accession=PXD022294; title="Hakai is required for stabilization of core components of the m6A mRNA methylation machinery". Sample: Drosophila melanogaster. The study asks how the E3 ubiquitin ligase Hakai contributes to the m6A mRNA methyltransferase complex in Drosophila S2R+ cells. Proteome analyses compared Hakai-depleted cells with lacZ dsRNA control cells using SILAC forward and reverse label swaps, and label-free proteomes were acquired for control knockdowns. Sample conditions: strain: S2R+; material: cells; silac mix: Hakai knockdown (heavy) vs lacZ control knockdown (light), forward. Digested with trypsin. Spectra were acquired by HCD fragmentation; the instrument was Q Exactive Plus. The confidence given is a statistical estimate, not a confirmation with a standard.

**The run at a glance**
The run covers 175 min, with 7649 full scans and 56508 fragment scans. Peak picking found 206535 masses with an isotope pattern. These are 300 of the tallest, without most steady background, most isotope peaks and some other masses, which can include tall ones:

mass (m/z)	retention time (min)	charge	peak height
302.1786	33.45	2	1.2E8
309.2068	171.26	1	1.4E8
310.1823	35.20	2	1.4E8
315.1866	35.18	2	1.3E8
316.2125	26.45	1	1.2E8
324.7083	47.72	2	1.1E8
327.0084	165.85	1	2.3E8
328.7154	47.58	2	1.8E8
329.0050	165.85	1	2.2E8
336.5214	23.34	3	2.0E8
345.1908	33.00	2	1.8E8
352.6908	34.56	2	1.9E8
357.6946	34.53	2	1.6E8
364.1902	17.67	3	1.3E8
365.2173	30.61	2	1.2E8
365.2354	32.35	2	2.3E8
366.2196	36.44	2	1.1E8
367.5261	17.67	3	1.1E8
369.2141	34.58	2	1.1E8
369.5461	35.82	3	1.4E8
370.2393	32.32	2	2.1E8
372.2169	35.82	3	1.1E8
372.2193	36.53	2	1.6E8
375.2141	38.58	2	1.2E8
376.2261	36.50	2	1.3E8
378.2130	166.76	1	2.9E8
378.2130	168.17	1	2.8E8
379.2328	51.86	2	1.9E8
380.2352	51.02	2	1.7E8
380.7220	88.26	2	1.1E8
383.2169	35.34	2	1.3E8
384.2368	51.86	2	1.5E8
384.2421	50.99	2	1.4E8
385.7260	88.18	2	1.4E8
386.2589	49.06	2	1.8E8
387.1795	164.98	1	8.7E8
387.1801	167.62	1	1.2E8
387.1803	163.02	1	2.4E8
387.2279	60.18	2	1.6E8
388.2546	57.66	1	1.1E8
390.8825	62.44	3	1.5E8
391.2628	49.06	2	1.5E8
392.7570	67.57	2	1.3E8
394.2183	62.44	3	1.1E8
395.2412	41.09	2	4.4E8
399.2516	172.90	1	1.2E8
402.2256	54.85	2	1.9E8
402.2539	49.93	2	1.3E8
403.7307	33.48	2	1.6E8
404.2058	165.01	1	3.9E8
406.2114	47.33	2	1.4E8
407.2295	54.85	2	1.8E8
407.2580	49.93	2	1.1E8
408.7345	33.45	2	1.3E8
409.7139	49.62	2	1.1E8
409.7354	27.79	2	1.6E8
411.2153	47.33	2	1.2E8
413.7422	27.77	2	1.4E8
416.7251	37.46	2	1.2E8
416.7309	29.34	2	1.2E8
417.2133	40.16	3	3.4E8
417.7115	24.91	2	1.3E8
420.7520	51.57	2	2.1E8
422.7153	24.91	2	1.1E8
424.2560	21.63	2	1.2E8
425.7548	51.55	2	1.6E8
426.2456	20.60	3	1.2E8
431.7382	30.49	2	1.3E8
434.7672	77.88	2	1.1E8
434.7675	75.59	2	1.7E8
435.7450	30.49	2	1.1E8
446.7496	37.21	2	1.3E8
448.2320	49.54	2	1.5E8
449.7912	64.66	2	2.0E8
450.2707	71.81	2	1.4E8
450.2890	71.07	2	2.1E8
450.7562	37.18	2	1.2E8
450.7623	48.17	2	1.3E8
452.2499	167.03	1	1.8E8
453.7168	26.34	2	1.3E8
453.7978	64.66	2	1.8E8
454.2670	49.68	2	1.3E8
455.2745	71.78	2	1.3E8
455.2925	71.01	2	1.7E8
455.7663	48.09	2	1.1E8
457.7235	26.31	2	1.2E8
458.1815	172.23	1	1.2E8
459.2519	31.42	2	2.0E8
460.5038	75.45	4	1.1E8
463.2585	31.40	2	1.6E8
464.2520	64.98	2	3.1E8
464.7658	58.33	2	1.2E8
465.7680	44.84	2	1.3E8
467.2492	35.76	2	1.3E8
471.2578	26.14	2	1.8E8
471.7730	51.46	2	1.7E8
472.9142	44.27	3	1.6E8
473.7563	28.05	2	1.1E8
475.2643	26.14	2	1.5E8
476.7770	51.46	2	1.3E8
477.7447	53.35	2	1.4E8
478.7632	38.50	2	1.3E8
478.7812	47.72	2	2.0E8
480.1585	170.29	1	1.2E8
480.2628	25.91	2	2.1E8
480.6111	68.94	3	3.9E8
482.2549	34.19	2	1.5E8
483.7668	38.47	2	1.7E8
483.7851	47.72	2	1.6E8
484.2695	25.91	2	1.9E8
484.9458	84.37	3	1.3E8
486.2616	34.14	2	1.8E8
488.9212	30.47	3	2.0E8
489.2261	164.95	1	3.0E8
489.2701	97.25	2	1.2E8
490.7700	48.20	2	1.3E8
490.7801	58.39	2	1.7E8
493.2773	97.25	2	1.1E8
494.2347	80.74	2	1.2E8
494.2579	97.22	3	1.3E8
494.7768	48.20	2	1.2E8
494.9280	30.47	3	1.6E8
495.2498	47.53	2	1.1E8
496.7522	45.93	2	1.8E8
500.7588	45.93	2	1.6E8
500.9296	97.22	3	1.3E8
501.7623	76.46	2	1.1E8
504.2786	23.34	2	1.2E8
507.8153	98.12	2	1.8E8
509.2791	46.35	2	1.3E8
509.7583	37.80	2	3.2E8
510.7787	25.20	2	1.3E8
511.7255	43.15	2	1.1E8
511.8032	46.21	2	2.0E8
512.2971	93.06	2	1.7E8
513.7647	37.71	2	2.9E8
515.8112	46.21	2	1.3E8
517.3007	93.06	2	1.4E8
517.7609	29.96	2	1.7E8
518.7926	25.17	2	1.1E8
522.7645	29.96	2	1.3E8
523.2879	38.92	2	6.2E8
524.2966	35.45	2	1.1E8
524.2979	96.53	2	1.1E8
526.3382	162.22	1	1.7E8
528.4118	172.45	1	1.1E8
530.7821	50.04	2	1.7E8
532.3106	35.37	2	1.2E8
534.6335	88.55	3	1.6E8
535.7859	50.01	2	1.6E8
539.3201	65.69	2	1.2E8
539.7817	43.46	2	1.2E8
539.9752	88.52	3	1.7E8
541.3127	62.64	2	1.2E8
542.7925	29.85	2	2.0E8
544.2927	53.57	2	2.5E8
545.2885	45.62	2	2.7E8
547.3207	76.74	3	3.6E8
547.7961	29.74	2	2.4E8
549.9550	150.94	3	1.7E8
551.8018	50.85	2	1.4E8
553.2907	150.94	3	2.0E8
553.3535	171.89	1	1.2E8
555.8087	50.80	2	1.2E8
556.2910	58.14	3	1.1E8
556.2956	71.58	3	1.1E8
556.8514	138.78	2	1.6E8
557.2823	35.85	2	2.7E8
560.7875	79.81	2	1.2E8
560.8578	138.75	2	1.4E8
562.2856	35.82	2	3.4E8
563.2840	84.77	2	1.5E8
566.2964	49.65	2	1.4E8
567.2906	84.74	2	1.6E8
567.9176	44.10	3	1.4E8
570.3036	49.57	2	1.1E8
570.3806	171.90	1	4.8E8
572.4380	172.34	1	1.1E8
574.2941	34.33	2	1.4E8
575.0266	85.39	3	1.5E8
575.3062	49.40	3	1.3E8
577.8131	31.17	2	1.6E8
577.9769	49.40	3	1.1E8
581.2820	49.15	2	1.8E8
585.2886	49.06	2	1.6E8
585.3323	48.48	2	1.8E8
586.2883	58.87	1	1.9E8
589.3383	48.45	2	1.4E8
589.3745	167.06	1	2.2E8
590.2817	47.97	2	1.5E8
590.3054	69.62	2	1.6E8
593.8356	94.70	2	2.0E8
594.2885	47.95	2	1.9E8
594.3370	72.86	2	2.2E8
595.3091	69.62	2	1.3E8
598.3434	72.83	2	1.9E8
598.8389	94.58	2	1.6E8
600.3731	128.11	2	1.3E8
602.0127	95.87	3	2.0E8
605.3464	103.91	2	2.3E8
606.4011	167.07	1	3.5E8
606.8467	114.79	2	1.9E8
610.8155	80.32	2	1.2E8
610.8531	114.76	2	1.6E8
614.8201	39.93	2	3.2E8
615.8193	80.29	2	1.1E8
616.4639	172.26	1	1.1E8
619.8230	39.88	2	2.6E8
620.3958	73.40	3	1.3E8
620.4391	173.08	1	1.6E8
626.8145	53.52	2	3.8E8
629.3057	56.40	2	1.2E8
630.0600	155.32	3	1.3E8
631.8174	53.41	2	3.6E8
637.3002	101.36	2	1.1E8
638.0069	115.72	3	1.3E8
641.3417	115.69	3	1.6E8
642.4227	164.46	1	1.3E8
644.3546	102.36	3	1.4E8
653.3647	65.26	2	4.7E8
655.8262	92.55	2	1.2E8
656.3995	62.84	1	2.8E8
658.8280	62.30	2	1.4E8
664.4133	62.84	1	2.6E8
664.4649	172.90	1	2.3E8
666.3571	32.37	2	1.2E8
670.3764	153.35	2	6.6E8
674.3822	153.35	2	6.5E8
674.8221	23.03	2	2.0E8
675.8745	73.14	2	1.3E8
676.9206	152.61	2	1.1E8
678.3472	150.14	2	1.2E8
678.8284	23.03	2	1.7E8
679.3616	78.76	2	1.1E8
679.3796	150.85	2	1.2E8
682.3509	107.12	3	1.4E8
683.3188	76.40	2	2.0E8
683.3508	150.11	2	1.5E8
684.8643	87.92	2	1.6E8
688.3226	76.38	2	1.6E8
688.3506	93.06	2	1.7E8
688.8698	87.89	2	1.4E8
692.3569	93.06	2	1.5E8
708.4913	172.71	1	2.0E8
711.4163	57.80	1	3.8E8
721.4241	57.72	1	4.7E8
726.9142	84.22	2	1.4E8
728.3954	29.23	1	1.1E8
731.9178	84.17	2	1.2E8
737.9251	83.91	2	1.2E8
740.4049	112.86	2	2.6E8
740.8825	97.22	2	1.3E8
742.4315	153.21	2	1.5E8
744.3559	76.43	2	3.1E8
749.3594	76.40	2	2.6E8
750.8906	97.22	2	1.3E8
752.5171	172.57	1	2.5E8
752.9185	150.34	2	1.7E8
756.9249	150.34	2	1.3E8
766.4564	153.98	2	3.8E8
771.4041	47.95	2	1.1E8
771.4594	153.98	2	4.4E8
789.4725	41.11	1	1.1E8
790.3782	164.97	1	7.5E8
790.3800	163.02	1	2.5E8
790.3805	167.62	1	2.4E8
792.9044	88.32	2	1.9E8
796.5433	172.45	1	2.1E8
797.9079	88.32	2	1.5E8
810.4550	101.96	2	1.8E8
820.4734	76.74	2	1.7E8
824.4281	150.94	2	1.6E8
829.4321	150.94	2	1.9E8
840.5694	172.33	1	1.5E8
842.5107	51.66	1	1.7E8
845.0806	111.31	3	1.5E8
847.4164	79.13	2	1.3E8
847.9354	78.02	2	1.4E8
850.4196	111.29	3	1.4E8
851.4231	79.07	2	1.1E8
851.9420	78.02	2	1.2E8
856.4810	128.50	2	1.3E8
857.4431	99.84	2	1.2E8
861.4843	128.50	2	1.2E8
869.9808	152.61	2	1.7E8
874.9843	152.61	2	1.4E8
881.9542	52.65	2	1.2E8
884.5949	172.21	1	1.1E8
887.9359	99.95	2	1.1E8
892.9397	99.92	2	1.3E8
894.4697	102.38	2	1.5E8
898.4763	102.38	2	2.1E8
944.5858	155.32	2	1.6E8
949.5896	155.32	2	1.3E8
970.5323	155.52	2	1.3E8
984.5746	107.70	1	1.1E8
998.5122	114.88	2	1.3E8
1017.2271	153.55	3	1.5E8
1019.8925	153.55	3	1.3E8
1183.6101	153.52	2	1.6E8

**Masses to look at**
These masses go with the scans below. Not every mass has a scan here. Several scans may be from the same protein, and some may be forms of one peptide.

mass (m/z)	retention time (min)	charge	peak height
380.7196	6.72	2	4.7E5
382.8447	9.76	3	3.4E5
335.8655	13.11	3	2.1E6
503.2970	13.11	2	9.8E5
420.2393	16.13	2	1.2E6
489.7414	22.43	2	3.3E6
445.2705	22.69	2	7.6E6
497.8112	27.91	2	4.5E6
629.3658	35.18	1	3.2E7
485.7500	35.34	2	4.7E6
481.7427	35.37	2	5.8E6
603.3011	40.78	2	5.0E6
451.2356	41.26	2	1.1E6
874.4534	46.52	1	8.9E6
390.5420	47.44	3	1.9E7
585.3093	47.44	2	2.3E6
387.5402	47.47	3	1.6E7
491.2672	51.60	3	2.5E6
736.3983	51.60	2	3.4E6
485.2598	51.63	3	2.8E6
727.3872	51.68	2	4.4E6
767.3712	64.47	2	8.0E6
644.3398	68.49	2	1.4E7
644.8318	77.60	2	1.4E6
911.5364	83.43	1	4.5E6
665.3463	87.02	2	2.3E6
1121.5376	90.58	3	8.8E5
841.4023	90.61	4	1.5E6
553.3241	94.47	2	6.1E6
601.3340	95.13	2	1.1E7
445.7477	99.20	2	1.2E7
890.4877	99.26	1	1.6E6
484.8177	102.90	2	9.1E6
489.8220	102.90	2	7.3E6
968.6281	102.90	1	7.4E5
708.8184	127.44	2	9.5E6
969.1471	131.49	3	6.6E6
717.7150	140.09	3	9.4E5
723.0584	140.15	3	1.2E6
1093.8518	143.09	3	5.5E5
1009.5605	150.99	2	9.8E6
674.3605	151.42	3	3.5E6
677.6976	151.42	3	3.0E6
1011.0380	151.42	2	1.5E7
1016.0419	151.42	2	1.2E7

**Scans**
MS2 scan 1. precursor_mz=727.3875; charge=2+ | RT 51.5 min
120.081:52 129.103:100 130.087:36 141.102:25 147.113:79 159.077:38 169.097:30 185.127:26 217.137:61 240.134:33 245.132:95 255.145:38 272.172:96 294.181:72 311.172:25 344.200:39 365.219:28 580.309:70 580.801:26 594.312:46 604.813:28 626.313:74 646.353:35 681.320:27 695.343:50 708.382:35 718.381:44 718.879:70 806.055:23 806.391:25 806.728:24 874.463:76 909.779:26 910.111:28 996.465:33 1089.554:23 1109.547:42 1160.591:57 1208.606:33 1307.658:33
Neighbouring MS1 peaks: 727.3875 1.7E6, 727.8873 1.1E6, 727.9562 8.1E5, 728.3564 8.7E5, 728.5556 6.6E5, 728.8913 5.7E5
Top hit: RTSTTVLDSQAFK
Match probability: 99%
From: Nuclear protein localization protein 4 homolog (Npl4, Q9VBP9)
Matched peaks: 120.081 is immonium F | 129.103 is y1-H2O | 130.087 is y1-NH3 | 147.113 is y1 | 294.181 is y2 | 365.219 is y3 | 580.309 is y5 | 580.801 is b11(2+) | 646.353 is b6 | 695.343 is y6 | 718.381 is p-H2O(2+) | 718.879 is p-NH3(2+) | 874.463 is b8 | 1089.554 is b10 | 1160.591 is b11 | 1307.658 is b12

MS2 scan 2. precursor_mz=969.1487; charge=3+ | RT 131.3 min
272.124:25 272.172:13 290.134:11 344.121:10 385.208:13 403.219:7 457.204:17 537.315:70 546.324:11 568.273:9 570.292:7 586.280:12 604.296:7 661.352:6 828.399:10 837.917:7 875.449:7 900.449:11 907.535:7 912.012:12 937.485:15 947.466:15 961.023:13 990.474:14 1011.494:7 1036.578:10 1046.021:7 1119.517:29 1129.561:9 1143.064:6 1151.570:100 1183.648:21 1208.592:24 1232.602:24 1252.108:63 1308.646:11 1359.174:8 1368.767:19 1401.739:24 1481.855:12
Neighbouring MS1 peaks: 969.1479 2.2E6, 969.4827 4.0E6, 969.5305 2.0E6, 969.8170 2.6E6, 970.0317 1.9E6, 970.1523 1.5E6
Top hit: TSTISNPNSARPSFNVIEDDVDQALSK
Match probability: 99%
From: Nuclear protein localization protein 4 homolog (Npl4, Q9VBP9)
Matched peaks: 272.124 is b3-H2O | 290.134 is b3 | 385.208 is b4-H2O | 403.219 is b4 | 546.324 is y5 | 586.280 is b6-H2O | 604.296 is b6 | 661.352 is y6 | 875.449 is y8 | 990.474 is y9 | 1046.021 is y19(2+) | 1119.517 is y10 | 1129.561 is b11 | 1143.064 is y21-NH3(2+) | 1151.570 is y21(2+) | 1208.592 is y22(2+) | 1232.602 is y11 | 1252.108 is y23(2+) | 1308.646 is y24(2+) | 1359.174 is y25(2+)

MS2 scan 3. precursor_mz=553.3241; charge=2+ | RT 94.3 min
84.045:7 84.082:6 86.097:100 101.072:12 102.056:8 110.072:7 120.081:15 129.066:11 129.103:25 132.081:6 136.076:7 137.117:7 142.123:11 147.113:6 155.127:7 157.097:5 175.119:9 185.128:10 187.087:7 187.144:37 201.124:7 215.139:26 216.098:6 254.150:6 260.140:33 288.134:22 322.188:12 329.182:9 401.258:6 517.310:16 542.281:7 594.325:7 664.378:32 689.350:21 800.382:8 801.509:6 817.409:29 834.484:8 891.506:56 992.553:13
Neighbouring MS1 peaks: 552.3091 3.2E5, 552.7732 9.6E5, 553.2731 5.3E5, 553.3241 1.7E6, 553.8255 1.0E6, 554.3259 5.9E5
Top hit: LTGGLFTLQR
Match probability: 99%
From: LD41978p (Dmel\CG11964, Q9VHJ7)
Matched peaks: 84.045 is immonium Q-NH3 | 86.097 is immonium L/I | 101.072 is immonium Q | 120.081 is immonium F | 175.119 is y1 | 187.144 is a2 | 215.139 is b2 | 216.098 is internal-TGG | 254.150 is b3-H2O | 329.182 is b4 | 517.310 is y4 | 664.378 is y5 | 834.484 is y7 | 891.506 is y8 | 992.553 is y9

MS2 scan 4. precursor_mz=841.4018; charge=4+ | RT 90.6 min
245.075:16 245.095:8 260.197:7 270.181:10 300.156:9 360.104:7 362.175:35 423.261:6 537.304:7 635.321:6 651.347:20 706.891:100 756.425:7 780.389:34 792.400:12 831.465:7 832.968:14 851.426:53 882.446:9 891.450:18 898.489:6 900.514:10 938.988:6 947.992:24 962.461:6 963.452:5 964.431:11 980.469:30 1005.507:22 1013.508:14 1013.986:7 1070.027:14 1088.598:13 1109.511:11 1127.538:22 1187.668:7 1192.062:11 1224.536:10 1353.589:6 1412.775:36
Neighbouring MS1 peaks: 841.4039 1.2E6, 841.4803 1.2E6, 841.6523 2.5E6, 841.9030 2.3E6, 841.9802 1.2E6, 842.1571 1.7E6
Top hit: VEAIDKEIDQQAKDPTIDEDEEAENNYIK
Match probability: 99%
From: LD41978p (Dmel\CG11964, Q9VHJ7)
Matched peaks: 245.075 is internal-DE | 260.197 is y2 | 300.156 is b3 | 360.104 is internal-DED | 423.261 is y3 | 537.304 is y4 | 635.321 is b11(2+) | 651.347 is y5 | 780.389 is y6 | 792.400 is b14(2+) | 851.426 is y7 | 882.446 is b16-H2O(2+) | 891.450 is b16(2+) | 898.489 is b8 | 938.988 is b17-H2O(2+) | 947.992 is b17(2+) | 962.461 is y8-H2O | 980.469 is y8 | 1005.507 is b18(2+) | 1013.508 is b9 | 1070.027 is b19(2+) | 1109.511 is y9 | 1127.538 is b20(2+) | 1192.062 is b21(2+) | 1224.536 is y10 | 1353.589 is y11

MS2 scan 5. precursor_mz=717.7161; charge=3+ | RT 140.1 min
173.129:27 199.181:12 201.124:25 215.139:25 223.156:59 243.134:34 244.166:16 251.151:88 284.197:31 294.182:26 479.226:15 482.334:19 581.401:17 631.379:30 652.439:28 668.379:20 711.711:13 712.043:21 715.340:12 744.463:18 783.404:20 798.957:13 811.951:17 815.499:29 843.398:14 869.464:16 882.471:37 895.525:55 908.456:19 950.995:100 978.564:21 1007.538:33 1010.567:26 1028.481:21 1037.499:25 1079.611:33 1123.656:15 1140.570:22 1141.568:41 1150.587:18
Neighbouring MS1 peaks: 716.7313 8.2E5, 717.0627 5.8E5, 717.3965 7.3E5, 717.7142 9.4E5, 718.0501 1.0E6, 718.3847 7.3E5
Top hit: HLYDSVQNALKVDGFGLFK
Match probability: 99%
From: Nuclear protein localization protein 4 homolog (Npl4, Q9VBP9)
Matched peaks: 223.156 is a2 | 251.151 is b2 | 294.182 is y2 | 479.226 is b8(2+) | 668.379 is y6 | 711.711 is p-H2O(3+) | 712.043 is p-NH3(3+) | 715.340 is b6 | 783.404 is y7 | 811.951 is y15(2+) | 843.398 is b7 | 869.464 is y16(2+) | 882.471 is y8 | 950.995 is y17(2+) | 1007.538 is y18(2+) | 1010.567 is y9 | 1028.481 is b9 | 1123.656 is y10 | 1141.568 is b10
Probably mixed in: ELITYALGIGASVK, 2+, precursor 717.92. Ions: 243.134 is b2 | 631.379 is y7 | 744.463 is y8 | 815.499 is y9 | 978.564 is y10 | 1079.611 is y11

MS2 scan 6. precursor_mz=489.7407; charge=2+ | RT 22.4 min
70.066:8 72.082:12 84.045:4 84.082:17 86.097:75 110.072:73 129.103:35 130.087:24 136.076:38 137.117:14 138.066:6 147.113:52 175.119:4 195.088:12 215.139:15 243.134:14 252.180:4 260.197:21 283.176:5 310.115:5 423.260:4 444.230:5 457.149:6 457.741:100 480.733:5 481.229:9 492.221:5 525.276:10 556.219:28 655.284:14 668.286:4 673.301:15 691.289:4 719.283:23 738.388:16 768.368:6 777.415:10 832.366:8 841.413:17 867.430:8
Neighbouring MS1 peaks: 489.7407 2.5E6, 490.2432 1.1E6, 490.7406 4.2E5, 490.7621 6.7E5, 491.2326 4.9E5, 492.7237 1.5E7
Top hit: HGDM[Oxidation]VYLK
Match probability: 99%
From: Nuclear protein localization protein 4 homolog (Npl4, Q9VBP9)
Matched peaks: 72.082 is immonium V | 84.082 is immonium K-NH3 | 86.097 is immonium L/I | 110.072 is immonium H | 129.103 is y1-H2O | 130.087 is y1-NH3 | 136.076 is immonium Y | 147.113 is y1 | 195.088 is b2 | 260.197 is y2 | 310.115 is b3 | 423.260 is y3 | 457.149 is b4 | 457.741 is p-CH4SO(2+) | 480.733 is p-H2O(2+) | 481.229 is p-NH3(2+) | 492.221 is b5-CH4SO | 556.219 is b5 | 655.284 is b6-CH4SO | 691.289 is a6 | 719.283 is b6 | 768.368 is b7-CH4SO | 777.415 is y7-CH4SO | 832.366 is b7 | 841.413 is y7

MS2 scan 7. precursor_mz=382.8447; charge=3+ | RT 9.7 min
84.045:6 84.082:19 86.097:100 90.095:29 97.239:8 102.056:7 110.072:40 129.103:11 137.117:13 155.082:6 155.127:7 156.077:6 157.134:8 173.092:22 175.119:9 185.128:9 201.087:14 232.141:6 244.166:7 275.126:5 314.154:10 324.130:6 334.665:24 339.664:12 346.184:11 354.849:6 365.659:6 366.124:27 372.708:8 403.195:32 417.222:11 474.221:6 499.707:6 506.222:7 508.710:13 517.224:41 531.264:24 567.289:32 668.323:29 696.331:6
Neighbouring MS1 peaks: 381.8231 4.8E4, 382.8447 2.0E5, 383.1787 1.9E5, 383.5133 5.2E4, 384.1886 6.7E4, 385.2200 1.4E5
Top hit: LC[Nethylmaleimide]HHNANGR
Match probability: 90%
From: Nuclear protein localization protein 4 homolog (Npl4, Q9VBP9)
Matched peaks: 86.097 is immonium L/I | 110.072 is immonium H | 175.119 is y1 | 232.141 is y2 | 275.126 is internal-HH | 314.154 is a2 | 334.665 is y6(2+) | 346.184 is y3 | 365.659 is b5(2+) | 366.124 is internal-C[Nethylmaleimide]H | 403.195 is y7(2+) | 417.222 is y4 | 508.710 is y8-NH3(2+) | 517.224 is y8(2+) | 531.264 is y5 | 668.323 is y6

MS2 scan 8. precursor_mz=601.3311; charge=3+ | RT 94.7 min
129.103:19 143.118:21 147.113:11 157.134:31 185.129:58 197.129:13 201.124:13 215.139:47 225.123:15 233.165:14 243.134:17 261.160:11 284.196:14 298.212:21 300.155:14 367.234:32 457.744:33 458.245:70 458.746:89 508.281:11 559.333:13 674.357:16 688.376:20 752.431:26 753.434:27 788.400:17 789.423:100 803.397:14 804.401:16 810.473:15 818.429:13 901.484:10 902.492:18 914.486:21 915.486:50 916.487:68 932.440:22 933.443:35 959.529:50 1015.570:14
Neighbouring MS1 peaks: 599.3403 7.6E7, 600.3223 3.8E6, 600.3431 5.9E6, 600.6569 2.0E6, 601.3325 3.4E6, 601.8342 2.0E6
Top hit: none found

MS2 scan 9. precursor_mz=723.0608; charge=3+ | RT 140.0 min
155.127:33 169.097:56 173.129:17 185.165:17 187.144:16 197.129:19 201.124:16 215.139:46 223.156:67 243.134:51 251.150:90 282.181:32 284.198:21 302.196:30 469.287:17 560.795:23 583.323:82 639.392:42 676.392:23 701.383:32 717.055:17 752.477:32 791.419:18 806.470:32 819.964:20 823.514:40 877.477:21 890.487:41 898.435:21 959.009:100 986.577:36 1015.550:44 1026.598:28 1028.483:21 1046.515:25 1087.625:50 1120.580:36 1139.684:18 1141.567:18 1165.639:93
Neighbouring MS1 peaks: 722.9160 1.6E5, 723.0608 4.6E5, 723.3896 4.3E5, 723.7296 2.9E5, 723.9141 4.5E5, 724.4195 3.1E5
Compared with scan 5, this peptide measures about 16.03 Da heavier. The peaks in common include scan 5's b2, b9 and b10. Shifted by that mass, divided by the ion's charge: that scan's y9 to 1026.598, y10 to 1139.684, y15(2+) to 819.964, y16(2+) to 877.477, y17(2+) to 959.009.
Top hit: HLYDSVQNALK[Label:13C(6)15N(2)]VDGFGLFK[Label:13C(6)15N(2)]
Match probability: 99%
From: Nuclear protein localization protein 4 homolog (Npl4, Q9VBP9)
Matched peaks: 155.127 is y1 | 223.156 is a2 | 251.150 is b2 | 302.196 is y2 | 676.392 is y6 | 717.055 is p-H2O(3+) | 791.419 is y7 | 819.964 is y15(2+) | 877.477 is y16(2+) | 890.487 is y8 | 959.009 is y17(2+) | 1015.550 is y18(2+) | 1026.598 is y9 | 1028.483 is b9 | 1139.684 is y10 | 1141.567 is b10

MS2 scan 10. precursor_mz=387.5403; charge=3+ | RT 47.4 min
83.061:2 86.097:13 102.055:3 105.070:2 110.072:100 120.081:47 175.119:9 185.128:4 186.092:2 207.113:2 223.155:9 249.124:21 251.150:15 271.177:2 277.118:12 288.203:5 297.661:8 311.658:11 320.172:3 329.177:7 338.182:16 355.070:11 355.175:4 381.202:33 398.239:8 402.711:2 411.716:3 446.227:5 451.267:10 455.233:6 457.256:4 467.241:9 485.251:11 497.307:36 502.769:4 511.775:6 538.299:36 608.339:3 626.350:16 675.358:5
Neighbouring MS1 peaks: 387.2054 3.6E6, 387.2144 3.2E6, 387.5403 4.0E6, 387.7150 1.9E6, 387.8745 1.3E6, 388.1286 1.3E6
Top hit: HLSFHSYIR selected as M+1
Match probability: 99%
From: Nuclear protein localization protein 4 homolog (Npl4, Q9VBP9)
Matched peaks: 86.097 is immonium L/I | 110.072 is immonium H | 120.081 is immonium F | 175.119 is y1 | 223.155 is a2 | 251.150 is b2 | 271.177 is y2-NH3 | 288.203 is y2 | 311.658 is b5(2+) | 320.172 is b3-H2O | 329.177 is y5-H2O(2+) | 338.182 is b3 | 355.175 is b6(2+) | 381.202 is p-H2O(3+) | 402.711 is y6-H2O(2+) | 411.716 is y6(2+) | 446.227 is y7-H2O(2+) | 451.267 is y3 | 455.233 is y7(2+) | 457.256 is a4 | 467.241 is b4-H2O | 485.251 is b4 | 502.769 is y8-H2O(2+) | 511.775 is y8(2+) | 538.299 is y4 | 675.358 is y5

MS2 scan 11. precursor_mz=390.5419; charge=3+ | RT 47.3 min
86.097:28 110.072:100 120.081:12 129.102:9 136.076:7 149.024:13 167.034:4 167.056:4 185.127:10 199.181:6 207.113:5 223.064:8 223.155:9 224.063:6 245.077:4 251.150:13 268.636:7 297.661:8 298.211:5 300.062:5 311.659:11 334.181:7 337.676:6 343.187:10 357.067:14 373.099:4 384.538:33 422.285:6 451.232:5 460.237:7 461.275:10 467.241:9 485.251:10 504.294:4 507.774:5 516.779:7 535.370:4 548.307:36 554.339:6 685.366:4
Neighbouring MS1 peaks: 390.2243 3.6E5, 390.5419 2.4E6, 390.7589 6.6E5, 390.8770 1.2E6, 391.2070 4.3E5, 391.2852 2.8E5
Top hit: HLSFHSYIR[Label:13C(6)15N(4)]
Match probability: 99%
From: Nuclear protein localization protein 4 homolog (Npl4, Q9VBP9)
Matched peaks: 86.097 is immonium L/I | 110.072 is immonium H | 120.081 is immonium F | 136.076 is immonium Y | 185.127 is y1 | 223.155 is a2 | 251.150 is b2 | 298.211 is y2 | 311.659 is b5(2+) | 334.181 is y5-H2O(2+) | 343.187 is y5(2+) | 384.538 is p-H2O(3+) | 451.232 is y7-H2O(2+) | 460.237 is y7(2+) | 461.275 is y3 | 467.241 is b4-H2O | 485.251 is b4 | 507.774 is y8-H2O(2+) | 516.779 is y8(2+) | 548.307 is y4 | 685.366 is y5

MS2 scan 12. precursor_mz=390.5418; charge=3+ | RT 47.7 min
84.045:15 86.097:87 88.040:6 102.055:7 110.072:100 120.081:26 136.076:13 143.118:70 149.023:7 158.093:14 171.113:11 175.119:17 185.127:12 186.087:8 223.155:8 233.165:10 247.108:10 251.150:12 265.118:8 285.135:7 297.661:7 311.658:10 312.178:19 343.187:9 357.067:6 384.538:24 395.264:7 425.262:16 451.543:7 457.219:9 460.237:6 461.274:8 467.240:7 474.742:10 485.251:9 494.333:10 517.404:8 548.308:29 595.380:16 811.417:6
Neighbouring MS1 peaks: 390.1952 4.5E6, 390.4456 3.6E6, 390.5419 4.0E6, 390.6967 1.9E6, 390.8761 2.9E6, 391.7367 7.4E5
The same precursor as scan 11 and at about the same time. Shared peaks include that scan's b2, b4, b5(2+), y1, y3, y4, y5(2+) and y7(2+).
Top hit: HLSFHSYIR[Label:13C(6)15N(4)]
Match probability: 99%
From: Nuclear protein localization protein 4 homolog (Npl4, Q9VBP9)
Matched peaks: 86.097 is immonium L/I | 110.072 is immonium H | 120.081 is immonium F | 136.076 is immonium Y | 185.127 is y1 | 223.155 is a2 | 251.150 is b2 | 285.135 is internal-FH | 311.658 is b5(2+) | 343.187 is y5(2+) | 384.538 is p-H2O(3+) | 460.237 is y7(2+) | 461.274 is y3 | 467.240 is b4-H2O | 485.251 is b4 | 548.308 is y4

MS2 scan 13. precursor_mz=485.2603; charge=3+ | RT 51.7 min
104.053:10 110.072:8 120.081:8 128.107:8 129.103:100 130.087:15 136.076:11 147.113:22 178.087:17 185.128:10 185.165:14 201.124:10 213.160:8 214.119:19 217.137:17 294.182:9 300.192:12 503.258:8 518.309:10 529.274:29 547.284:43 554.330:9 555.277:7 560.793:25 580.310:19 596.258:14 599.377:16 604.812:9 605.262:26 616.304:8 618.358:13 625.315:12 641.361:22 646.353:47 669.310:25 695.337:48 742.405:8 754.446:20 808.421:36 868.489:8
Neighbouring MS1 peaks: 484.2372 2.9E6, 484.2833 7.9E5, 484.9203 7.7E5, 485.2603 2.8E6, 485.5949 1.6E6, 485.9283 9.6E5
The same neutral mass as scan 1, in a different charge state and at about the same time. Recurring here: that scan's b6, y1, y2, y5 and y6.
Top hit: RTSTTVLDSQAFK
Match probability: 99%
From: Nuclear protein localization protein 4 homolog (Npl4, Q9VBP9)
Matched peaks: 120.081 is immonium F | 129.103 is y1-H2O | 130.087 is y1-NH3 | 147.113 is y1 | 294.182 is y2 | 529.274 is b5-H2O | 547.284 is b5 | 580.310 is y5 | 618.358 is a6 | 646.353 is b6 | 695.337 is y6 | 742.405 is b7-NH3 | 808.421 is y7

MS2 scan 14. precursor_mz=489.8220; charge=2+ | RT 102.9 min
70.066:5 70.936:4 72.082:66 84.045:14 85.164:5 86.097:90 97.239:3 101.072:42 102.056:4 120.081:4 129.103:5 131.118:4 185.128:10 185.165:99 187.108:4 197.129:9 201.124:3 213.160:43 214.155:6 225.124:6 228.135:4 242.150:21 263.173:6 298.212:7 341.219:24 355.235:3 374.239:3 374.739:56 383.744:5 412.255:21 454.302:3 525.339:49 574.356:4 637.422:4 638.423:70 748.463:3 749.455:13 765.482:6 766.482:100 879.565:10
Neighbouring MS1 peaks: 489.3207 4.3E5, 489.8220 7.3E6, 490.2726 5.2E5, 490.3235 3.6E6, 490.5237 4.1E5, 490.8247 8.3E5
Top hit: VLQILNLR[Label:13C(6)15N(4)]
Match probability: 99%
From: LD41978p (Dmel\CG11964, Q9VHJ7)
Matched peaks: 72.082 is immonium V | 84.045 is immonium Q-NH3 | 86.097 is immonium L/I | 101.072 is immonium Q | 185.128 is y1 | 185.165 is a2 | 213.160 is b2 | 214.155 is internal-LQ-CO | 228.135 is internal-LN | 242.150 is internal-LQ | 263.173 is y4(2+) | 298.212 is y2 | 341.219 is b3 | 355.235 is internal-LQI | 383.744 is y6(2+) | 412.255 is y3 | 454.302 is b4 | 525.339 is y4 | 638.423 is y5 | 749.455 is y6-NH3 | 766.482 is y6 | 879.565 is y7

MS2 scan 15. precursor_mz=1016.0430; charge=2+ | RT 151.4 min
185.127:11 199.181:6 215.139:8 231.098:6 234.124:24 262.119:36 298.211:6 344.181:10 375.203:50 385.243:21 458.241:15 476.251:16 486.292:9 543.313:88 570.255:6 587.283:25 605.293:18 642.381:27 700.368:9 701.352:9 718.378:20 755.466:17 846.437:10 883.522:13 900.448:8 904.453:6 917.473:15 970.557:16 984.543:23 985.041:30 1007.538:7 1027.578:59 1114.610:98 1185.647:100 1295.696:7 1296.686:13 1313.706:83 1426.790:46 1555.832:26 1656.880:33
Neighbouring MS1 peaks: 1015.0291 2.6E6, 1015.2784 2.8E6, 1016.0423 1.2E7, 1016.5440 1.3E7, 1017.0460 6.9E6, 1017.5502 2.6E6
Top hit: NFLTELQASGSQLVGTSLR[Label:13C(6)15N(4)]
Match probability: 99%
From: Nuclear protein localization protein 4 homolog (Npl4, Q9VBP9)
Matched peaks: 185.127 is y1 | 215.139 is internal-LT | 231.098 is internal-TE | 234.124 is a2 | 262.119 is b2 | 298.211 is y2 | 344.181 is internal-LTE | 375.203 is b3 | 385.243 is y3 | 458.241 is b4-H2O | 476.251 is b4 | 486.292 is y4 | 543.313 is y5 | 587.283 is b5-H2O | 605.293 is b5 | 642.381 is y6 | 700.368 is b6-H2O | 701.352 is b6-NH3 | 718.378 is b6 | 755.466 is y7 | 846.437 is b7 | 883.522 is y8 | 900.448 is b8-NH3 | 917.473 is b8 | 970.557 is y9 | 1007.538 is p-NH3(2+) | 1027.578 is y10 | 1114.610 is y11 | 1185.647 is y12 | 1295.696 is y13-H2O | 1296.686 is y13-NH3 | 1313.706 is y13 | 1426.790 is y14 | 1555.832 is y15 | 1656.880 is y16

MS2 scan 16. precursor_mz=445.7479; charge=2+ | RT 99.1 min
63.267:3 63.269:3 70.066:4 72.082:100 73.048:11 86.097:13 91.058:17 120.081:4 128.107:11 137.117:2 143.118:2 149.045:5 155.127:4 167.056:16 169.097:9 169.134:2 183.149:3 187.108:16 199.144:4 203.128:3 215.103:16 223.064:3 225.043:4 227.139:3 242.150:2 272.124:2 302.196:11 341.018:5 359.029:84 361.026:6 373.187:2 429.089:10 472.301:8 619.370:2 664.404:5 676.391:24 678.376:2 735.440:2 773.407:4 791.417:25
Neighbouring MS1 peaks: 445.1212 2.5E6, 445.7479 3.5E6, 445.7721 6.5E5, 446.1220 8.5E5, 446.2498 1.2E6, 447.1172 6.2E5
Against scan 9, the neutral mass is about 1276.68 Da lighter. Recurring here: scan 9's y1, y2, y6 and y7.
Top hit: VDGFGLFK[Label:13C(6)15N(2)]
Match probability: 99%
From: Nuclear protein localization protein 4 homolog (Npl4, Q9VBP9)
Matched peaks: 72.082 is immonium V | 86.097 is immonium L/I | 120.081 is immonium F | 137.117 is y1-H2O | 155.127 is y1 | 187.108 is a2 | 215.103 is b2 | 272.124 is b3 | 302.196 is y2 | 472.301 is y4 | 619.370 is y5 | 676.391 is y6 | 773.407 is y7-H2O | 791.417 is y7

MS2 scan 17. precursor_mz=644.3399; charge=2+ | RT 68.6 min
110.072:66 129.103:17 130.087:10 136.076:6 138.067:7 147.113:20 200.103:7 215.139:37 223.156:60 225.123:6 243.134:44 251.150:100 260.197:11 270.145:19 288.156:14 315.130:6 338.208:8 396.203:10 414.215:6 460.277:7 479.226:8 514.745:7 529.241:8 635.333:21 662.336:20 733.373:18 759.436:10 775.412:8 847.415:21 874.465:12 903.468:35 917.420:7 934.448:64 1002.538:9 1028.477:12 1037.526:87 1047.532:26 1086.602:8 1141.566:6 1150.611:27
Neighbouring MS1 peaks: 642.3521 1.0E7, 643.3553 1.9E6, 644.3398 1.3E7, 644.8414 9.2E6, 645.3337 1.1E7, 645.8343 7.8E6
Relative to scan 5, this peptide measures about 863.46 Da lighter. Shared peaks include scan 5's b2, b8(2+), b9 and b10. Shifted by that mass: that scan's y10 to 260.197 (y2 here).
Top hit: HLYDSVQNALK
Match probability: 99%
From: Nuclear protein localization protein 4 homolog (Npl4, Q9VBP9)
Matched peaks: 110.072 is immonium H | 129.103 is y1-H2O | 130.087 is y1-NH3 | 136.076 is immonium Y | 147.113 is y1 | 223.156 is a2 | 251.150 is b2 | 260.197 is y2 | 396.203 is b3-H2O | 414.215 is b3 | 479.226 is b8(2+) | 514.745 is b9(2+) | 529.241 is b4 | 635.333 is p-H2O(2+) | 759.436 is y7 | 874.465 is y8 | 1028.477 is b9 | 1037.526 is y9 | 1141.566 is b10 | 1150.611 is y10

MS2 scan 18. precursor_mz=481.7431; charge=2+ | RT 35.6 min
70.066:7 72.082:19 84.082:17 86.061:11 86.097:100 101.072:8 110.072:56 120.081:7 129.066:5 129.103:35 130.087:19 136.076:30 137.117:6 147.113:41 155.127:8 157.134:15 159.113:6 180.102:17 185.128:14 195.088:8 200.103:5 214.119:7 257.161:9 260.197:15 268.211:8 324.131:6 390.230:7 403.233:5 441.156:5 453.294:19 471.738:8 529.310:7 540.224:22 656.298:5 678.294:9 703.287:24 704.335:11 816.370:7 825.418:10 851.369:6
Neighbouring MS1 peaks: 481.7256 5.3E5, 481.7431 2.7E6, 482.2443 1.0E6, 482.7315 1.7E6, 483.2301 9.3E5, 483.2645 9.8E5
Compared with scan 6, this peptide measures about 16.00 Da lighter. Recurring here: scan 6's b2, y1 and y2. Shifted by that mass: scan 6's b4 to 441.156, b5 to 540.224, b6 to 703.287, b7 to 816.370, y7 to 825.418.
Top hit: HGDMVYLK
Match probability: 99%
From: Nuclear protein localization protein 4 homolog (Npl4, Q9VBP9)
Matched peaks: 72.082 is immonium V | 84.082 is immonium K-NH3 | 86.097 is immonium L/I | 110.072 is immonium H | 129.103 is y1-H2O | 130.087 is y1-NH3 | 136.076 is immonium Y | 147.113 is y1 | 195.088 is b2 | 260.197 is y2 | 441.156 is b4 | 540.224 is b5 | 703.287 is b6 | 816.370 is b7 | 825.418 is y7

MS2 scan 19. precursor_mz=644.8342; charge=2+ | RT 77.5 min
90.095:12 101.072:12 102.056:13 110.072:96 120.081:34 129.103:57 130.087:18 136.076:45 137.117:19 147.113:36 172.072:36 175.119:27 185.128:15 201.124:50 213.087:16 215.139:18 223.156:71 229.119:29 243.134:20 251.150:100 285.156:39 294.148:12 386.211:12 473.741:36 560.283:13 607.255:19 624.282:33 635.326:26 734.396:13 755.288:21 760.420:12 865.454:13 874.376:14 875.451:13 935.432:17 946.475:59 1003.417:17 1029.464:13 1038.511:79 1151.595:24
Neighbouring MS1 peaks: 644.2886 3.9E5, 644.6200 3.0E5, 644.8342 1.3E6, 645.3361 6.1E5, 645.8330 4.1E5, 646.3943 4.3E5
Relative to scan 17, the neutral mass is about 0.99 Da heavier. Recurring here: scan 17's b2 and y1. Moved by the same mass: scan 17's b9 to 1029.464, y7 to 760.420, y8 to 875.451, y9 to 1038.511, y10 to 1151.595.
Top hit: HLYDSVQ[Deamidated]NALK
Match probability: 70%
Competing matches: HLYDSVQN[Deamidated]ALK [25%]
From: Nuclear protein localization protein 4 homolog (Npl4, Q9VBP9)
Matched peaks (best match): 110.072 is immonium H | 129.103 is y1-H2O | 130.087 is y1-NH3 | 136.076 is immonium Y | 147.113 is y1 | 185.128 is internal-AL | 201.124 is internal-VQ[Deamidated]-CO | 223.156 is a2 | 229.119 is internal-VQ[Deamidated] | 251.150 is b2 | 760.420 is y7 | 875.451 is y8 | 1029.464 is b9 | 1038.511 is y9 | 1151.595 is y10

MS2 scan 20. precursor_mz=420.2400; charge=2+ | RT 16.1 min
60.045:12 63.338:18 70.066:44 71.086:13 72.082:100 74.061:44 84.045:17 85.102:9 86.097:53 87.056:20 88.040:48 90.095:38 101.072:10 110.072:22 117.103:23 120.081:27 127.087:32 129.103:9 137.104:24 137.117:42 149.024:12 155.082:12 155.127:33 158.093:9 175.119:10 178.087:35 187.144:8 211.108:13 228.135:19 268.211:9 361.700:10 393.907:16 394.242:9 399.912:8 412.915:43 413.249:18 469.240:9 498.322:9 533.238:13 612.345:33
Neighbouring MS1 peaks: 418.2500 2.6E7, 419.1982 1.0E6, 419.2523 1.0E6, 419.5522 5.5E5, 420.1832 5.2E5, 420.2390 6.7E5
Top hit: VQSAEGIK[Label:13C(6)15N(2)]
Match probability: 35%
From: Nuclear protein localization protein 4 homolog (Npl4, Q9VBP9), if the peptide is right
Matched peaks: 60.045 is immonium S | 72.082 is immonium V | 84.045 is immonium E-H2O | 86.097 is immonium L/I | 101.072 is immonium Q | 137.117 is y1-H2O | 155.127 is y1 | 211.108 is b2-NH3 | 228.135 is b2 | 268.211 is y2 | 361.700 is y7-H2O(2+) | 612.345 is y6

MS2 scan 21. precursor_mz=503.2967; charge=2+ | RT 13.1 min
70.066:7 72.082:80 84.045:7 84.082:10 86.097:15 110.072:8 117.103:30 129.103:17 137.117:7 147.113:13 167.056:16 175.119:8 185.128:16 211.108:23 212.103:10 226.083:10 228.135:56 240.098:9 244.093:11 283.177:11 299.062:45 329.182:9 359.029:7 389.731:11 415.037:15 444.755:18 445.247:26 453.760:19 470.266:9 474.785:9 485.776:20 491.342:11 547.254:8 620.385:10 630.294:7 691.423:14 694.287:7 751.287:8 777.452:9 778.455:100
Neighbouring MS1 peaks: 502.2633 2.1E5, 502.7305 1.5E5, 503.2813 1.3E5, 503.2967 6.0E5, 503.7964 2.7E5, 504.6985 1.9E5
Top hit: VQSAEGIK[Label:13C(6)15N(2)]R[Label:13C(6)15N(4)]
Match probability: 99%
From: Nuclear protein localization protein 4 homolog (Npl4, Q9VBP9)
Matched peaks: 72.082 is immonium V | 84.045 is immonium E-H2O | 86.097 is immonium L/I | 185.128 is y1 | 211.108 is b2-NH3 | 228.135 is b2 | 389.731 is y7(2+) | 444.755 is y8-H2O(2+) | 445.247 is y8-NH3(2+) | 453.760 is y8(2+) | 491.342 is y4 | 620.385 is y5 | 691.423 is y6 | 778.455 is y7

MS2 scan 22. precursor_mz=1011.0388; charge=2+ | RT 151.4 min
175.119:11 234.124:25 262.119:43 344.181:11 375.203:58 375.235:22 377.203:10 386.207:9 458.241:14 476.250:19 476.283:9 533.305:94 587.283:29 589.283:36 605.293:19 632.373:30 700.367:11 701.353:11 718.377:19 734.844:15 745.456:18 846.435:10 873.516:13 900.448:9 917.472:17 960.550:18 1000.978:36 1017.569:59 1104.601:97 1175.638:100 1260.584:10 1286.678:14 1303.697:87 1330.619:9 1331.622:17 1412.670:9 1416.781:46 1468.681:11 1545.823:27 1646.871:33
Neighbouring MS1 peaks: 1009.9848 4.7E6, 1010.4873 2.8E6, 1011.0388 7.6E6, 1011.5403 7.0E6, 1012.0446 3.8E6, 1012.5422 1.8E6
Against scan 15, this peptide measures about 10.01 Da lighter. The peaks in common include that scan's b2, b3, b4, b5, b6, b7 and b8. Moved by the same mass: that scan's y1 to 175.119, y3 to 375.235, y4 to 476.283, y5 to 533.305, y6 to 632.373.
Top hit: NFLTELQASGSQLVGTSLR
Match probability: 99%
From: Nuclear protein localization protein 4 homolog (Npl4, Q9VBP9)
Matched peaks: 175.119 is y1 | 234.124 is a2 | 262.119 is b2 | 344.181 is internal-LTE | 375.203 is b3 | 375.235 is y3 | 458.241 is b4-H2O | 476.250 is b4 | 476.283 is y4 | 533.305 is y5 | 587.283 is b5-H2O | 605.293 is b5 | 632.373 is y6 | 700.367 is b6-H2O | 701.353 is b6-NH3 | 718.377 is b6 | 745.456 is y7 | 846.435 is b7 | 873.516 is y8 | 900.448 is b8-NH3 | 917.472 is b8 | 960.550 is y9 | 1017.569 is y10 | 1104.601 is y11 | 1175.638 is y12 | 1286.678 is y13-NH3 | 1303.697 is y13 | 1416.781 is y14 | 1545.823 is y15

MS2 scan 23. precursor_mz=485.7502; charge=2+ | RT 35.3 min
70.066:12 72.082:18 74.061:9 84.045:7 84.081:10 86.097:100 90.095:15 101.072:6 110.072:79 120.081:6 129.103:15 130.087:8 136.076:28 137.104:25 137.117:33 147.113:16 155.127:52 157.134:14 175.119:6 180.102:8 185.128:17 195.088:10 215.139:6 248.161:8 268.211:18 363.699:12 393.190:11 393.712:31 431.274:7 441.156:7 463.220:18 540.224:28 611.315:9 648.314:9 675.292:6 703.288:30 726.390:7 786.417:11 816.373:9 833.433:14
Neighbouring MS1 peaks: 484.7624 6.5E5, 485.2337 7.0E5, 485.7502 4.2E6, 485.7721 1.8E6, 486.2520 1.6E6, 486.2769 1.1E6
Relative to scan 18, this peptide measures about 8.01 Da heavier. Shared peaks include that scan's b2, b4, b5, b6 and b7. Moved by the same mass: that scan's y1 to 155.127, y2 to 268.211, y7 to 833.433.
Top hit: HGDMVYLK[Label:13C(6)15N(2)]
Match probability: 99%
From: Nuclear protein localization protein 4 homolog (Npl4, Q9VBP9)
Matched peaks: 72.082 is immonium V | 86.097 is immonium L/I | 110.072 is immonium H | 136.076 is immonium Y | 137.117 is y1-H2O | 155.127 is y1 | 195.088 is b2 | 268.211 is y2 | 431.274 is y3 | 441.156 is b4 | 540.224 is b5 | 675.292 is a6 | 703.288 is b6 | 816.373 is b7 | 833.433 is y7

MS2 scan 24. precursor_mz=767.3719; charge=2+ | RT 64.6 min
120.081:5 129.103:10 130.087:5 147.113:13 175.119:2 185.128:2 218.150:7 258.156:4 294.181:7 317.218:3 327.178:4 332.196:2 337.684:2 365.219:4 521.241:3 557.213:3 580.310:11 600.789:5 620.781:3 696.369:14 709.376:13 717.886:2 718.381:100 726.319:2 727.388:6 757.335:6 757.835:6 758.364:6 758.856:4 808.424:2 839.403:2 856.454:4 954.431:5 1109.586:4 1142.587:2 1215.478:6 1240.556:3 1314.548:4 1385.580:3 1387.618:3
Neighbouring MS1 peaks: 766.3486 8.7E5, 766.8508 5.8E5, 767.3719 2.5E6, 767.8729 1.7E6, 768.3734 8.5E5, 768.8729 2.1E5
Against scan 1, the neutral mass is about 79.97 Da heavier. Recurring here: scan 1's y1, y2, y3 and y5. Shifted by that mass, divided by the ion's charge: scan 1's b6 to 726.319, b8 to 954.431, b11 to 1240.556, b11(2+) to 620.781, b12 to 1387.618.
Top hit: RTS[Phospho]TTVLDSQAFK
Match probability: 90%
From: Nuclear protein localization protein 4 homolog (Npl4, Q9VBP9)
Matched peaks: 120.081 is immonium F | 129.103 is y1-H2O | 130.087 is y1-NH3 | 147.113 is y1 | 258.156 is b2 | 294.181 is y2 | 327.178 is b3-H3PO4 | 365.219 is y3 | 580.310 is y5 | 620.781 is b11(2+) | 718.381 is p-H3PO4(2+) | 726.319 is b6 | 758.364 is p-H2O(2+) | 758.856 is p-NH3(2+) | 808.424 is y7 | 839.403 is b7 | 856.454 is b8-H3PO4 | 954.431 is b8 | 1109.586 is y10 | 1142.587 is b11-H3PO4 | 1240.556 is b11 | 1387.618 is b12

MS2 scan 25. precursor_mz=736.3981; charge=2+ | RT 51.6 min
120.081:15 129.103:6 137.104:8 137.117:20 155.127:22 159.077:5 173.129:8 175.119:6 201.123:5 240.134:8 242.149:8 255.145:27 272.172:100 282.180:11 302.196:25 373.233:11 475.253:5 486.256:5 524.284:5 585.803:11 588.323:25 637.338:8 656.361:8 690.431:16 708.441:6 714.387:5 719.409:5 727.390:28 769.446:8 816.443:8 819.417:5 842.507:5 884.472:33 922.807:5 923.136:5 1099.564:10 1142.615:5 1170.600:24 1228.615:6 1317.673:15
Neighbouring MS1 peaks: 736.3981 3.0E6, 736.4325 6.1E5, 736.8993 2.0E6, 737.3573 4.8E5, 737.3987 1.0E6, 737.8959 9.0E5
Top hit: R[Label:13C(6)15N(4)]TSTTVLDSQAFK[Label:13C(6)15N(2)]
Match probability: 99%
From: Nuclear protein localization protein 4 homolog (Npl4, Q9VBP9)
Matched peaks: 120.081 is immonium F | 137.117 is y1-H2O | 155.127 is y1 | 173.129 is internal-TV-CO | 201.123 is internal-TV | 302.196 is y2 | 373.233 is y3 | 486.256 is b9(2+) | 585.803 is b11(2+) | 588.323 is y5 | 656.361 is b6 | 727.390 is p-H2O(2+) | 769.446 is b7 | 816.443 is y7 | 884.472 is b8 | 1099.564 is b10 | 1170.600 is b11 | 1317.673 is b12

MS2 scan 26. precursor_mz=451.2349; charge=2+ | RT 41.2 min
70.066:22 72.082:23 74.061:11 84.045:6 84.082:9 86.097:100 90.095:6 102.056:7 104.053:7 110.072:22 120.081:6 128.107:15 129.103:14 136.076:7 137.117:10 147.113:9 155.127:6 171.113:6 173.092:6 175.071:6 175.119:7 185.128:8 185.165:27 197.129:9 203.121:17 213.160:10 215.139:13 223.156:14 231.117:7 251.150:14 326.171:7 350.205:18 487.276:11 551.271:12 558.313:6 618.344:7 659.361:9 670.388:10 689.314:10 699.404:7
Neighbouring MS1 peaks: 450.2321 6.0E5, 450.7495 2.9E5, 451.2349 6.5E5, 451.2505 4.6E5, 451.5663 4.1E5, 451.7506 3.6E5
Top hit: none found

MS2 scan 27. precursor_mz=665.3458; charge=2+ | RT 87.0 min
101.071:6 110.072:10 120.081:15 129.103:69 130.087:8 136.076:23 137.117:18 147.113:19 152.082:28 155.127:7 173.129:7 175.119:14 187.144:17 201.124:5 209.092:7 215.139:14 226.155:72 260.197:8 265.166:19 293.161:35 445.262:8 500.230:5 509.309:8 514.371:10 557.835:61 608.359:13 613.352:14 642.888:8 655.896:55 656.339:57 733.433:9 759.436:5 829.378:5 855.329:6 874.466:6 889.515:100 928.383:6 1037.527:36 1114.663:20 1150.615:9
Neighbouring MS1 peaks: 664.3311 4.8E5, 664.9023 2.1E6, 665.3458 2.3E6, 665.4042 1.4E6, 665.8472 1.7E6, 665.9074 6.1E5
Relative to scan 17, the neutral mass is about 42.01 Da heavier. Shared peaks include scan 17's y1, y2, y7, y8, y9 and y10. Shifted by that mass, divided by the ion's charge: scan 17's b2 to 293.161, b8(2+) to 500.230.
Top hit: [Acetyl]-HLYDSVQNALK
Match probability: 85%
From: Nuclear protein localization protein 4 homolog (Npl4, Q9VBP9)
Matched peaks: 101.071 is immonium Q | 110.072 is immonium H | 129.103 is y1-H2O | 130.087 is y1-NH3 | 136.076 is immonium Y | 147.113 is y1 | 152.082 is a1 | 260.197 is y2 | 265.166 is a2 | 293.161 is b2 | 500.230 is b8(2+) | 656.339 is p-H2O(2+) | 759.436 is y7 | 874.466 is y8 | 1037.527 is y9 | 1150.615 is y10

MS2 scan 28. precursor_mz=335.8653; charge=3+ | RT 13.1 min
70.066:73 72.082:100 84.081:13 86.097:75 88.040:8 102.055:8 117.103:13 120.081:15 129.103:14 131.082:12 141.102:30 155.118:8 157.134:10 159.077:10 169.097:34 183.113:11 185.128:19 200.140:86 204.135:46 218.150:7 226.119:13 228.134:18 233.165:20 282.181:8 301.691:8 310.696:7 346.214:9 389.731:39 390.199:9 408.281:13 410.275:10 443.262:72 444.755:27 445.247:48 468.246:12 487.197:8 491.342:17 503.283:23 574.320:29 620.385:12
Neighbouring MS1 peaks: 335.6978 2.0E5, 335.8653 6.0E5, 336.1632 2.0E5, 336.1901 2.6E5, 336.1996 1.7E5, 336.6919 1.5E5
Same neutral mass as scan 21, in a different charge state and at about the same time. The peaks in common include scan 21's b2, y1, y4, y5 and y7(2+).
Top hit: VQSAEGIK[Label:13C(6)15N(2)]R[Label:13C(6)15N(4)]
Match probability: 98%
From: Nuclear protein localization protein 4 homolog (Npl4, Q9VBP9)
Matched peaks: 72.082 is immonium V | 86.097 is immonium L/I | 102.055 is immonium E | 131.082 is internal-SA-CO | 159.077 is internal-SA | 185.128 is y1 | 200.140 is a2 | 228.134 is b2 | 301.691 is y5-H2O(2+) | 310.696 is y5(2+) | 346.214 is y6(2+) | 389.731 is y7(2+) | 444.755 is y8-H2O(2+) | 445.247 is y8-NH3(2+) | 491.342 is y4 | 620.385 is y5

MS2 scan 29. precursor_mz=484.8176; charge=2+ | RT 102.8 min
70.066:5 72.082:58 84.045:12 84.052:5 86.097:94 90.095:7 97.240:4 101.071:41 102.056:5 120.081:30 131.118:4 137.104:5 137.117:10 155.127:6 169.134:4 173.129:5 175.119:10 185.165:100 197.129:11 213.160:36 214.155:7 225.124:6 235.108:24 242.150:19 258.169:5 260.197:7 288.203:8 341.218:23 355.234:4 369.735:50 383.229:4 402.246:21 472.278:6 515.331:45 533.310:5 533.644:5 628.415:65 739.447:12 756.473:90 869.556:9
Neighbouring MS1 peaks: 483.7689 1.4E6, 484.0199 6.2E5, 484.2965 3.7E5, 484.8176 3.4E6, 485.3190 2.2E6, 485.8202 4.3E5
Against scan 14, this peptide measures about 10.01 Da lighter. Recurring here: that scan's b2 and b3. Moved by the same mass, divided by the ion's charge: that scan's y1 to 175.119, y2 to 288.203, y3 to 402.246, y4 to 515.331, y4(2+) to 258.169.
Top hit: VLQILNLR
Match probability: 99%
From: LD41978p (Dmel\CG11964, Q9VHJ7)
Matched peaks: 72.082 is immonium V | 84.045 is immonium Q-NH3 | 86.097 is immonium L/I | 101.071 is immonium Q | 175.119 is y1 | 185.165 is a2 | 213.160 is b2 | 214.155 is internal-LQ-CO | 242.150 is internal-LQ | 258.169 is y4(2+) | 288.203 is y2 | 341.218 is b3 | 355.234 is internal-LQI | 402.246 is y3 | 515.331 is y4 | 628.415 is y5 | 739.447 is y6-NH3 | 756.473 is y6 | 869.556 is y7

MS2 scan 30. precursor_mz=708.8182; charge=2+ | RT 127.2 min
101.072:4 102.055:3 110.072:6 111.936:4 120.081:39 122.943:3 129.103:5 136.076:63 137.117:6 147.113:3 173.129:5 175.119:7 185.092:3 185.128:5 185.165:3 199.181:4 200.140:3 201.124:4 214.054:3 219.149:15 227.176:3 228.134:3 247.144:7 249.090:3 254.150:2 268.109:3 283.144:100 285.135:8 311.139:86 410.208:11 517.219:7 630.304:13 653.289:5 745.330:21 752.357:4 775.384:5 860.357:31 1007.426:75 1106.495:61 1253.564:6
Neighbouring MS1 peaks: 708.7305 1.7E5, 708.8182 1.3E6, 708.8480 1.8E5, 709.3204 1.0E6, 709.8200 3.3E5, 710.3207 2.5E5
Top hit: YFVFDDINC[Nethylmaleimide]R
Match probability: 99%
From: Nuclear protein localization protein 4 homolog (Npl4, Q9VBP9)
Matched peaks: 120.081 is immonium F | 136.076 is immonium Y | 175.119 is y1 | 200.140 is internal-IN-CO | 219.149 is internal-FV-CO | 228.134 is internal-IN | 247.144 is internal-FV | 283.144 is a2 | 311.139 is b2 | 410.208 is b3 | 517.219 is y3 | 630.304 is y4 | 745.330 is y5 | 860.357 is y6 | 1007.426 is y7 | 1106.495 is y8 | 1253.564 is y9

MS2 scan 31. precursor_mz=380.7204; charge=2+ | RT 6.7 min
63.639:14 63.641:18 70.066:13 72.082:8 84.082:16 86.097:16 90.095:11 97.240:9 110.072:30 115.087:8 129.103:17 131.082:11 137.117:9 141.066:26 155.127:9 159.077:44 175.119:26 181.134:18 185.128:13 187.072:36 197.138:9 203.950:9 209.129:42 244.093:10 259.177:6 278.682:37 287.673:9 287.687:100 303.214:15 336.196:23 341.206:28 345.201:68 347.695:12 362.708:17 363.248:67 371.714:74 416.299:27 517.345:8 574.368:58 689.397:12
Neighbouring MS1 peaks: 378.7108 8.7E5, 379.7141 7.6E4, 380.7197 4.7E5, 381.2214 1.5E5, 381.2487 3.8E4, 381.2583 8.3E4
Top hit: ADGTIKR
Match probability: 99%
From: Nuclear protein localization protein 4 homolog (Npl4, Q9VBP9)
Matched peaks: 84.082 is immonium K-NH3 | 86.097 is immonium L/I | 159.077 is a2 | 175.119 is y1 | 187.072 is b2 | 244.093 is b3 | 259.177 is y4(2+) | 278.682 is y5-H2O(2+) | 287.687 is y5(2+) | 303.214 is y2 | 336.196 is y6-H2O(2+) | 345.201 is y6(2+) | 371.714 is p-H2O(2+) | 416.299 is y3 | 517.345 is y4 | 574.368 is y5 | 689.397 is y6

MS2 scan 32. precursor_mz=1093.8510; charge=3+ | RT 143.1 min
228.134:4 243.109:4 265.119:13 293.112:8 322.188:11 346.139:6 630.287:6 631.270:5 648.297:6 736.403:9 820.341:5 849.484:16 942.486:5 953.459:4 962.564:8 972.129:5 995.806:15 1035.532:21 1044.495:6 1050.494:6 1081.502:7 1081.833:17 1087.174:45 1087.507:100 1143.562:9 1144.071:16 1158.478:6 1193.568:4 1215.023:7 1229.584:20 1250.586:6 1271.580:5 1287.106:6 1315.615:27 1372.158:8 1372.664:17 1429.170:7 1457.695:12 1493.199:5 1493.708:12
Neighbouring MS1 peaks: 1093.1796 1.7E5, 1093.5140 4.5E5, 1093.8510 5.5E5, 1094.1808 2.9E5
Top hit: EYAGNLGDGDTDWREQEQNHILSLVDRF selected as M+2
Match probability: 99%
From: LD41978p (Dmel\CG11964, Q9VHJ7)
Matched peaks: 228.134 is internal-NL | 243.109 is internal-QN | 265.119 is a2 | 293.112 is b2 | 322.188 is y2 | 346.139 is b3-H2O | 630.287 is b6-H2O | 631.270 is b6-NH3 | 648.297 is b6 | 736.403 is y6 | 820.341 is b8 | 849.484 is y7 | 942.486 is y15(2+) | 962.564 is y8 | 972.129 is y25(3+) | 995.806 is y26(3+) | 1035.532 is y16(2+) | 1087.174 is p-H2O(3+) | 1087.507 is p-NH3(3+) | 1143.562 is y18(2+) | 1144.071 is y18(2+) 13C | 1158.478 is b20(2+) | 1215.023 is b21(2+) | 1229.584 is y20(2+) | 1271.580 is b22(2+) | 1287.106 is y21(2+) | 1315.615 is y22(2+) | 1372.158 is y23(2+) | 1372.664 is y23(2+) 13C | 1429.170 is y24(2+) | 1457.695 is y25(2+) | 1493.199 is y26(2+) | 1493.708 is y26(2+) 13C

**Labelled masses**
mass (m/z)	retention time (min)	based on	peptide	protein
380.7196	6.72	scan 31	ADGTIKR	Npl4
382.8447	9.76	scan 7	LC[Nethylmaleimide]HHNANGR	Npl4
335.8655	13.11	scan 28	VQSAEGIK[Label:13C(6)15N(2)]R[Label:13C(6)15N(4)]	Npl4
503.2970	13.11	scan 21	VQSAEGIK[Label:13C(6)15N(2)]R[Label:13C(6)15N(4)]	Npl4
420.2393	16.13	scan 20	VQSAEGIK[Label:13C(6)15N(2)] (only a guess)	Npl4, if the peptide is right
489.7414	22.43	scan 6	HGDM[Oxidation]VYLK	Npl4
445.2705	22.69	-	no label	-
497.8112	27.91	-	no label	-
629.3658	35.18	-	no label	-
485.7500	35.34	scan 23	HGDMVYLK[Label:13C(6)15N(2)]	Npl4
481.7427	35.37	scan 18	HGDMVYLK	Npl4
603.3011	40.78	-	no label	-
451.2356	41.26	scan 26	no label	-
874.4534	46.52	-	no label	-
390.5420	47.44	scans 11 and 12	HLSFHSYIR[Label:13C(6)15N(4)]	Npl4
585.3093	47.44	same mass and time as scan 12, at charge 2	HLSFHSYIR[Label:13C(6)15N(4)]	Npl4
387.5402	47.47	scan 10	HLSFHSYIR selected as M+1	Npl4
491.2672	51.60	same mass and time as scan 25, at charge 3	R[Label:13C(6)15N(4)]TSTTVLDSQAFK[Label:13C(6)15N(2)]	Npl4
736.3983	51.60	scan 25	R[Label:13C(6)15N(4)]TSTTVLDSQAFK[Label:13C(6)15N(2)]	Npl4
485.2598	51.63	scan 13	RTSTTVLDSQAFK	Npl4
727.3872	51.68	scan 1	RTSTTVLDSQAFK	Npl4
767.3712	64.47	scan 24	RTS[Phospho]TTVLDSQAFK	Npl4
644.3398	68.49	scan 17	HLYDSVQNALK	Npl4
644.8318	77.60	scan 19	HLYDSVQ[Deamidated]NALK (site uncertain)	Npl4
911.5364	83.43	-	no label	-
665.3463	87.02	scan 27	[Acetyl]-HLYDSVQNALK	Npl4
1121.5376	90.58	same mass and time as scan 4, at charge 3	VEAIDKEIDQQAKDPTIDEDEEAENNYIK	LD41978p (Q9VHJ7)
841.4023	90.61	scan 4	VEAIDKEIDQQAKDPTIDEDEEAENNYIK	LD41978p (Q9VHJ7)
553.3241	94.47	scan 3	LTGGLFTLQR	LD41978p (Q9VHJ7)
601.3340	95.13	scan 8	no label	-
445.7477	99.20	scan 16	VDGFGLFK[Label:13C(6)15N(2)]	Npl4
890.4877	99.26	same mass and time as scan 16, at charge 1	VDGFGLFK[Label:13C(6)15N(2)]	Npl4
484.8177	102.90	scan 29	VLQILNLR	LD41978p (Q9VHJ7)
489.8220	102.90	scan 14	VLQILNLR[Label:13C(6)15N(4)]	LD41978p (Q9VHJ7)
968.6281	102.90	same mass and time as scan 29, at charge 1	VLQILNLR	LD41978p (Q9VHJ7)
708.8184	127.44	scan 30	YFVFDDINC[Nethylmaleimide]R	Npl4
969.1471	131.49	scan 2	TSTISNPNSARPSFNVIEDDVDQALSK	Npl4
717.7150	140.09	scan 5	HLYDSVQNALKVDGFGLFK	Npl4
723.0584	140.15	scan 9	HLYDSVQNALK[Label:13C(6)15N(2)]VDGFGLFK[Label:13C(6)15N(2)]	Npl4
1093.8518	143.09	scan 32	EYAGNLGDGDTDWREQEQNHILSLVDRF selected as M+2	LD41978p (Q9VHJ7)
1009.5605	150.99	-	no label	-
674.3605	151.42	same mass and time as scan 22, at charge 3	NFLTELQASGSQLVGTSLR	Npl4
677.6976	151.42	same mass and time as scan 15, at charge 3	NFLTELQASGSQLVGTSLR[Label:13C(6)15N(4)]	Npl4
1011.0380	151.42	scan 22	NFLTELQASGSQLVGTSLR	Npl4
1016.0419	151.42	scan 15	NFLTELQASGSQLVGTSLR[Label:13C(6)15N(4)]	Npl4

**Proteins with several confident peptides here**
- Scans 1, 2, 5, 6, 7, 9, 10, 11, 12, 13, 15, 16, 17, 18, 19, 21, 22, 23, 24, 25, 27, 28, 30 and 31: 12 peptides of Nuclear protein localization protein 4 homolog (Npl4, Q9VBP9). These scans cover residues 38-46, 57-75, 78-104, 113-159, 165-173, 195-203 and 214-223 of its 652 residues. Scan 20 may belong here too.
- Scans 3, 4, 14, 29 and 32: 4 peptides of LD41978p (Dmel\CG11964, Q9VHJ7). These scans cover residues 476-504, 506-515, 534-541 and 554-581 of its 581 residues.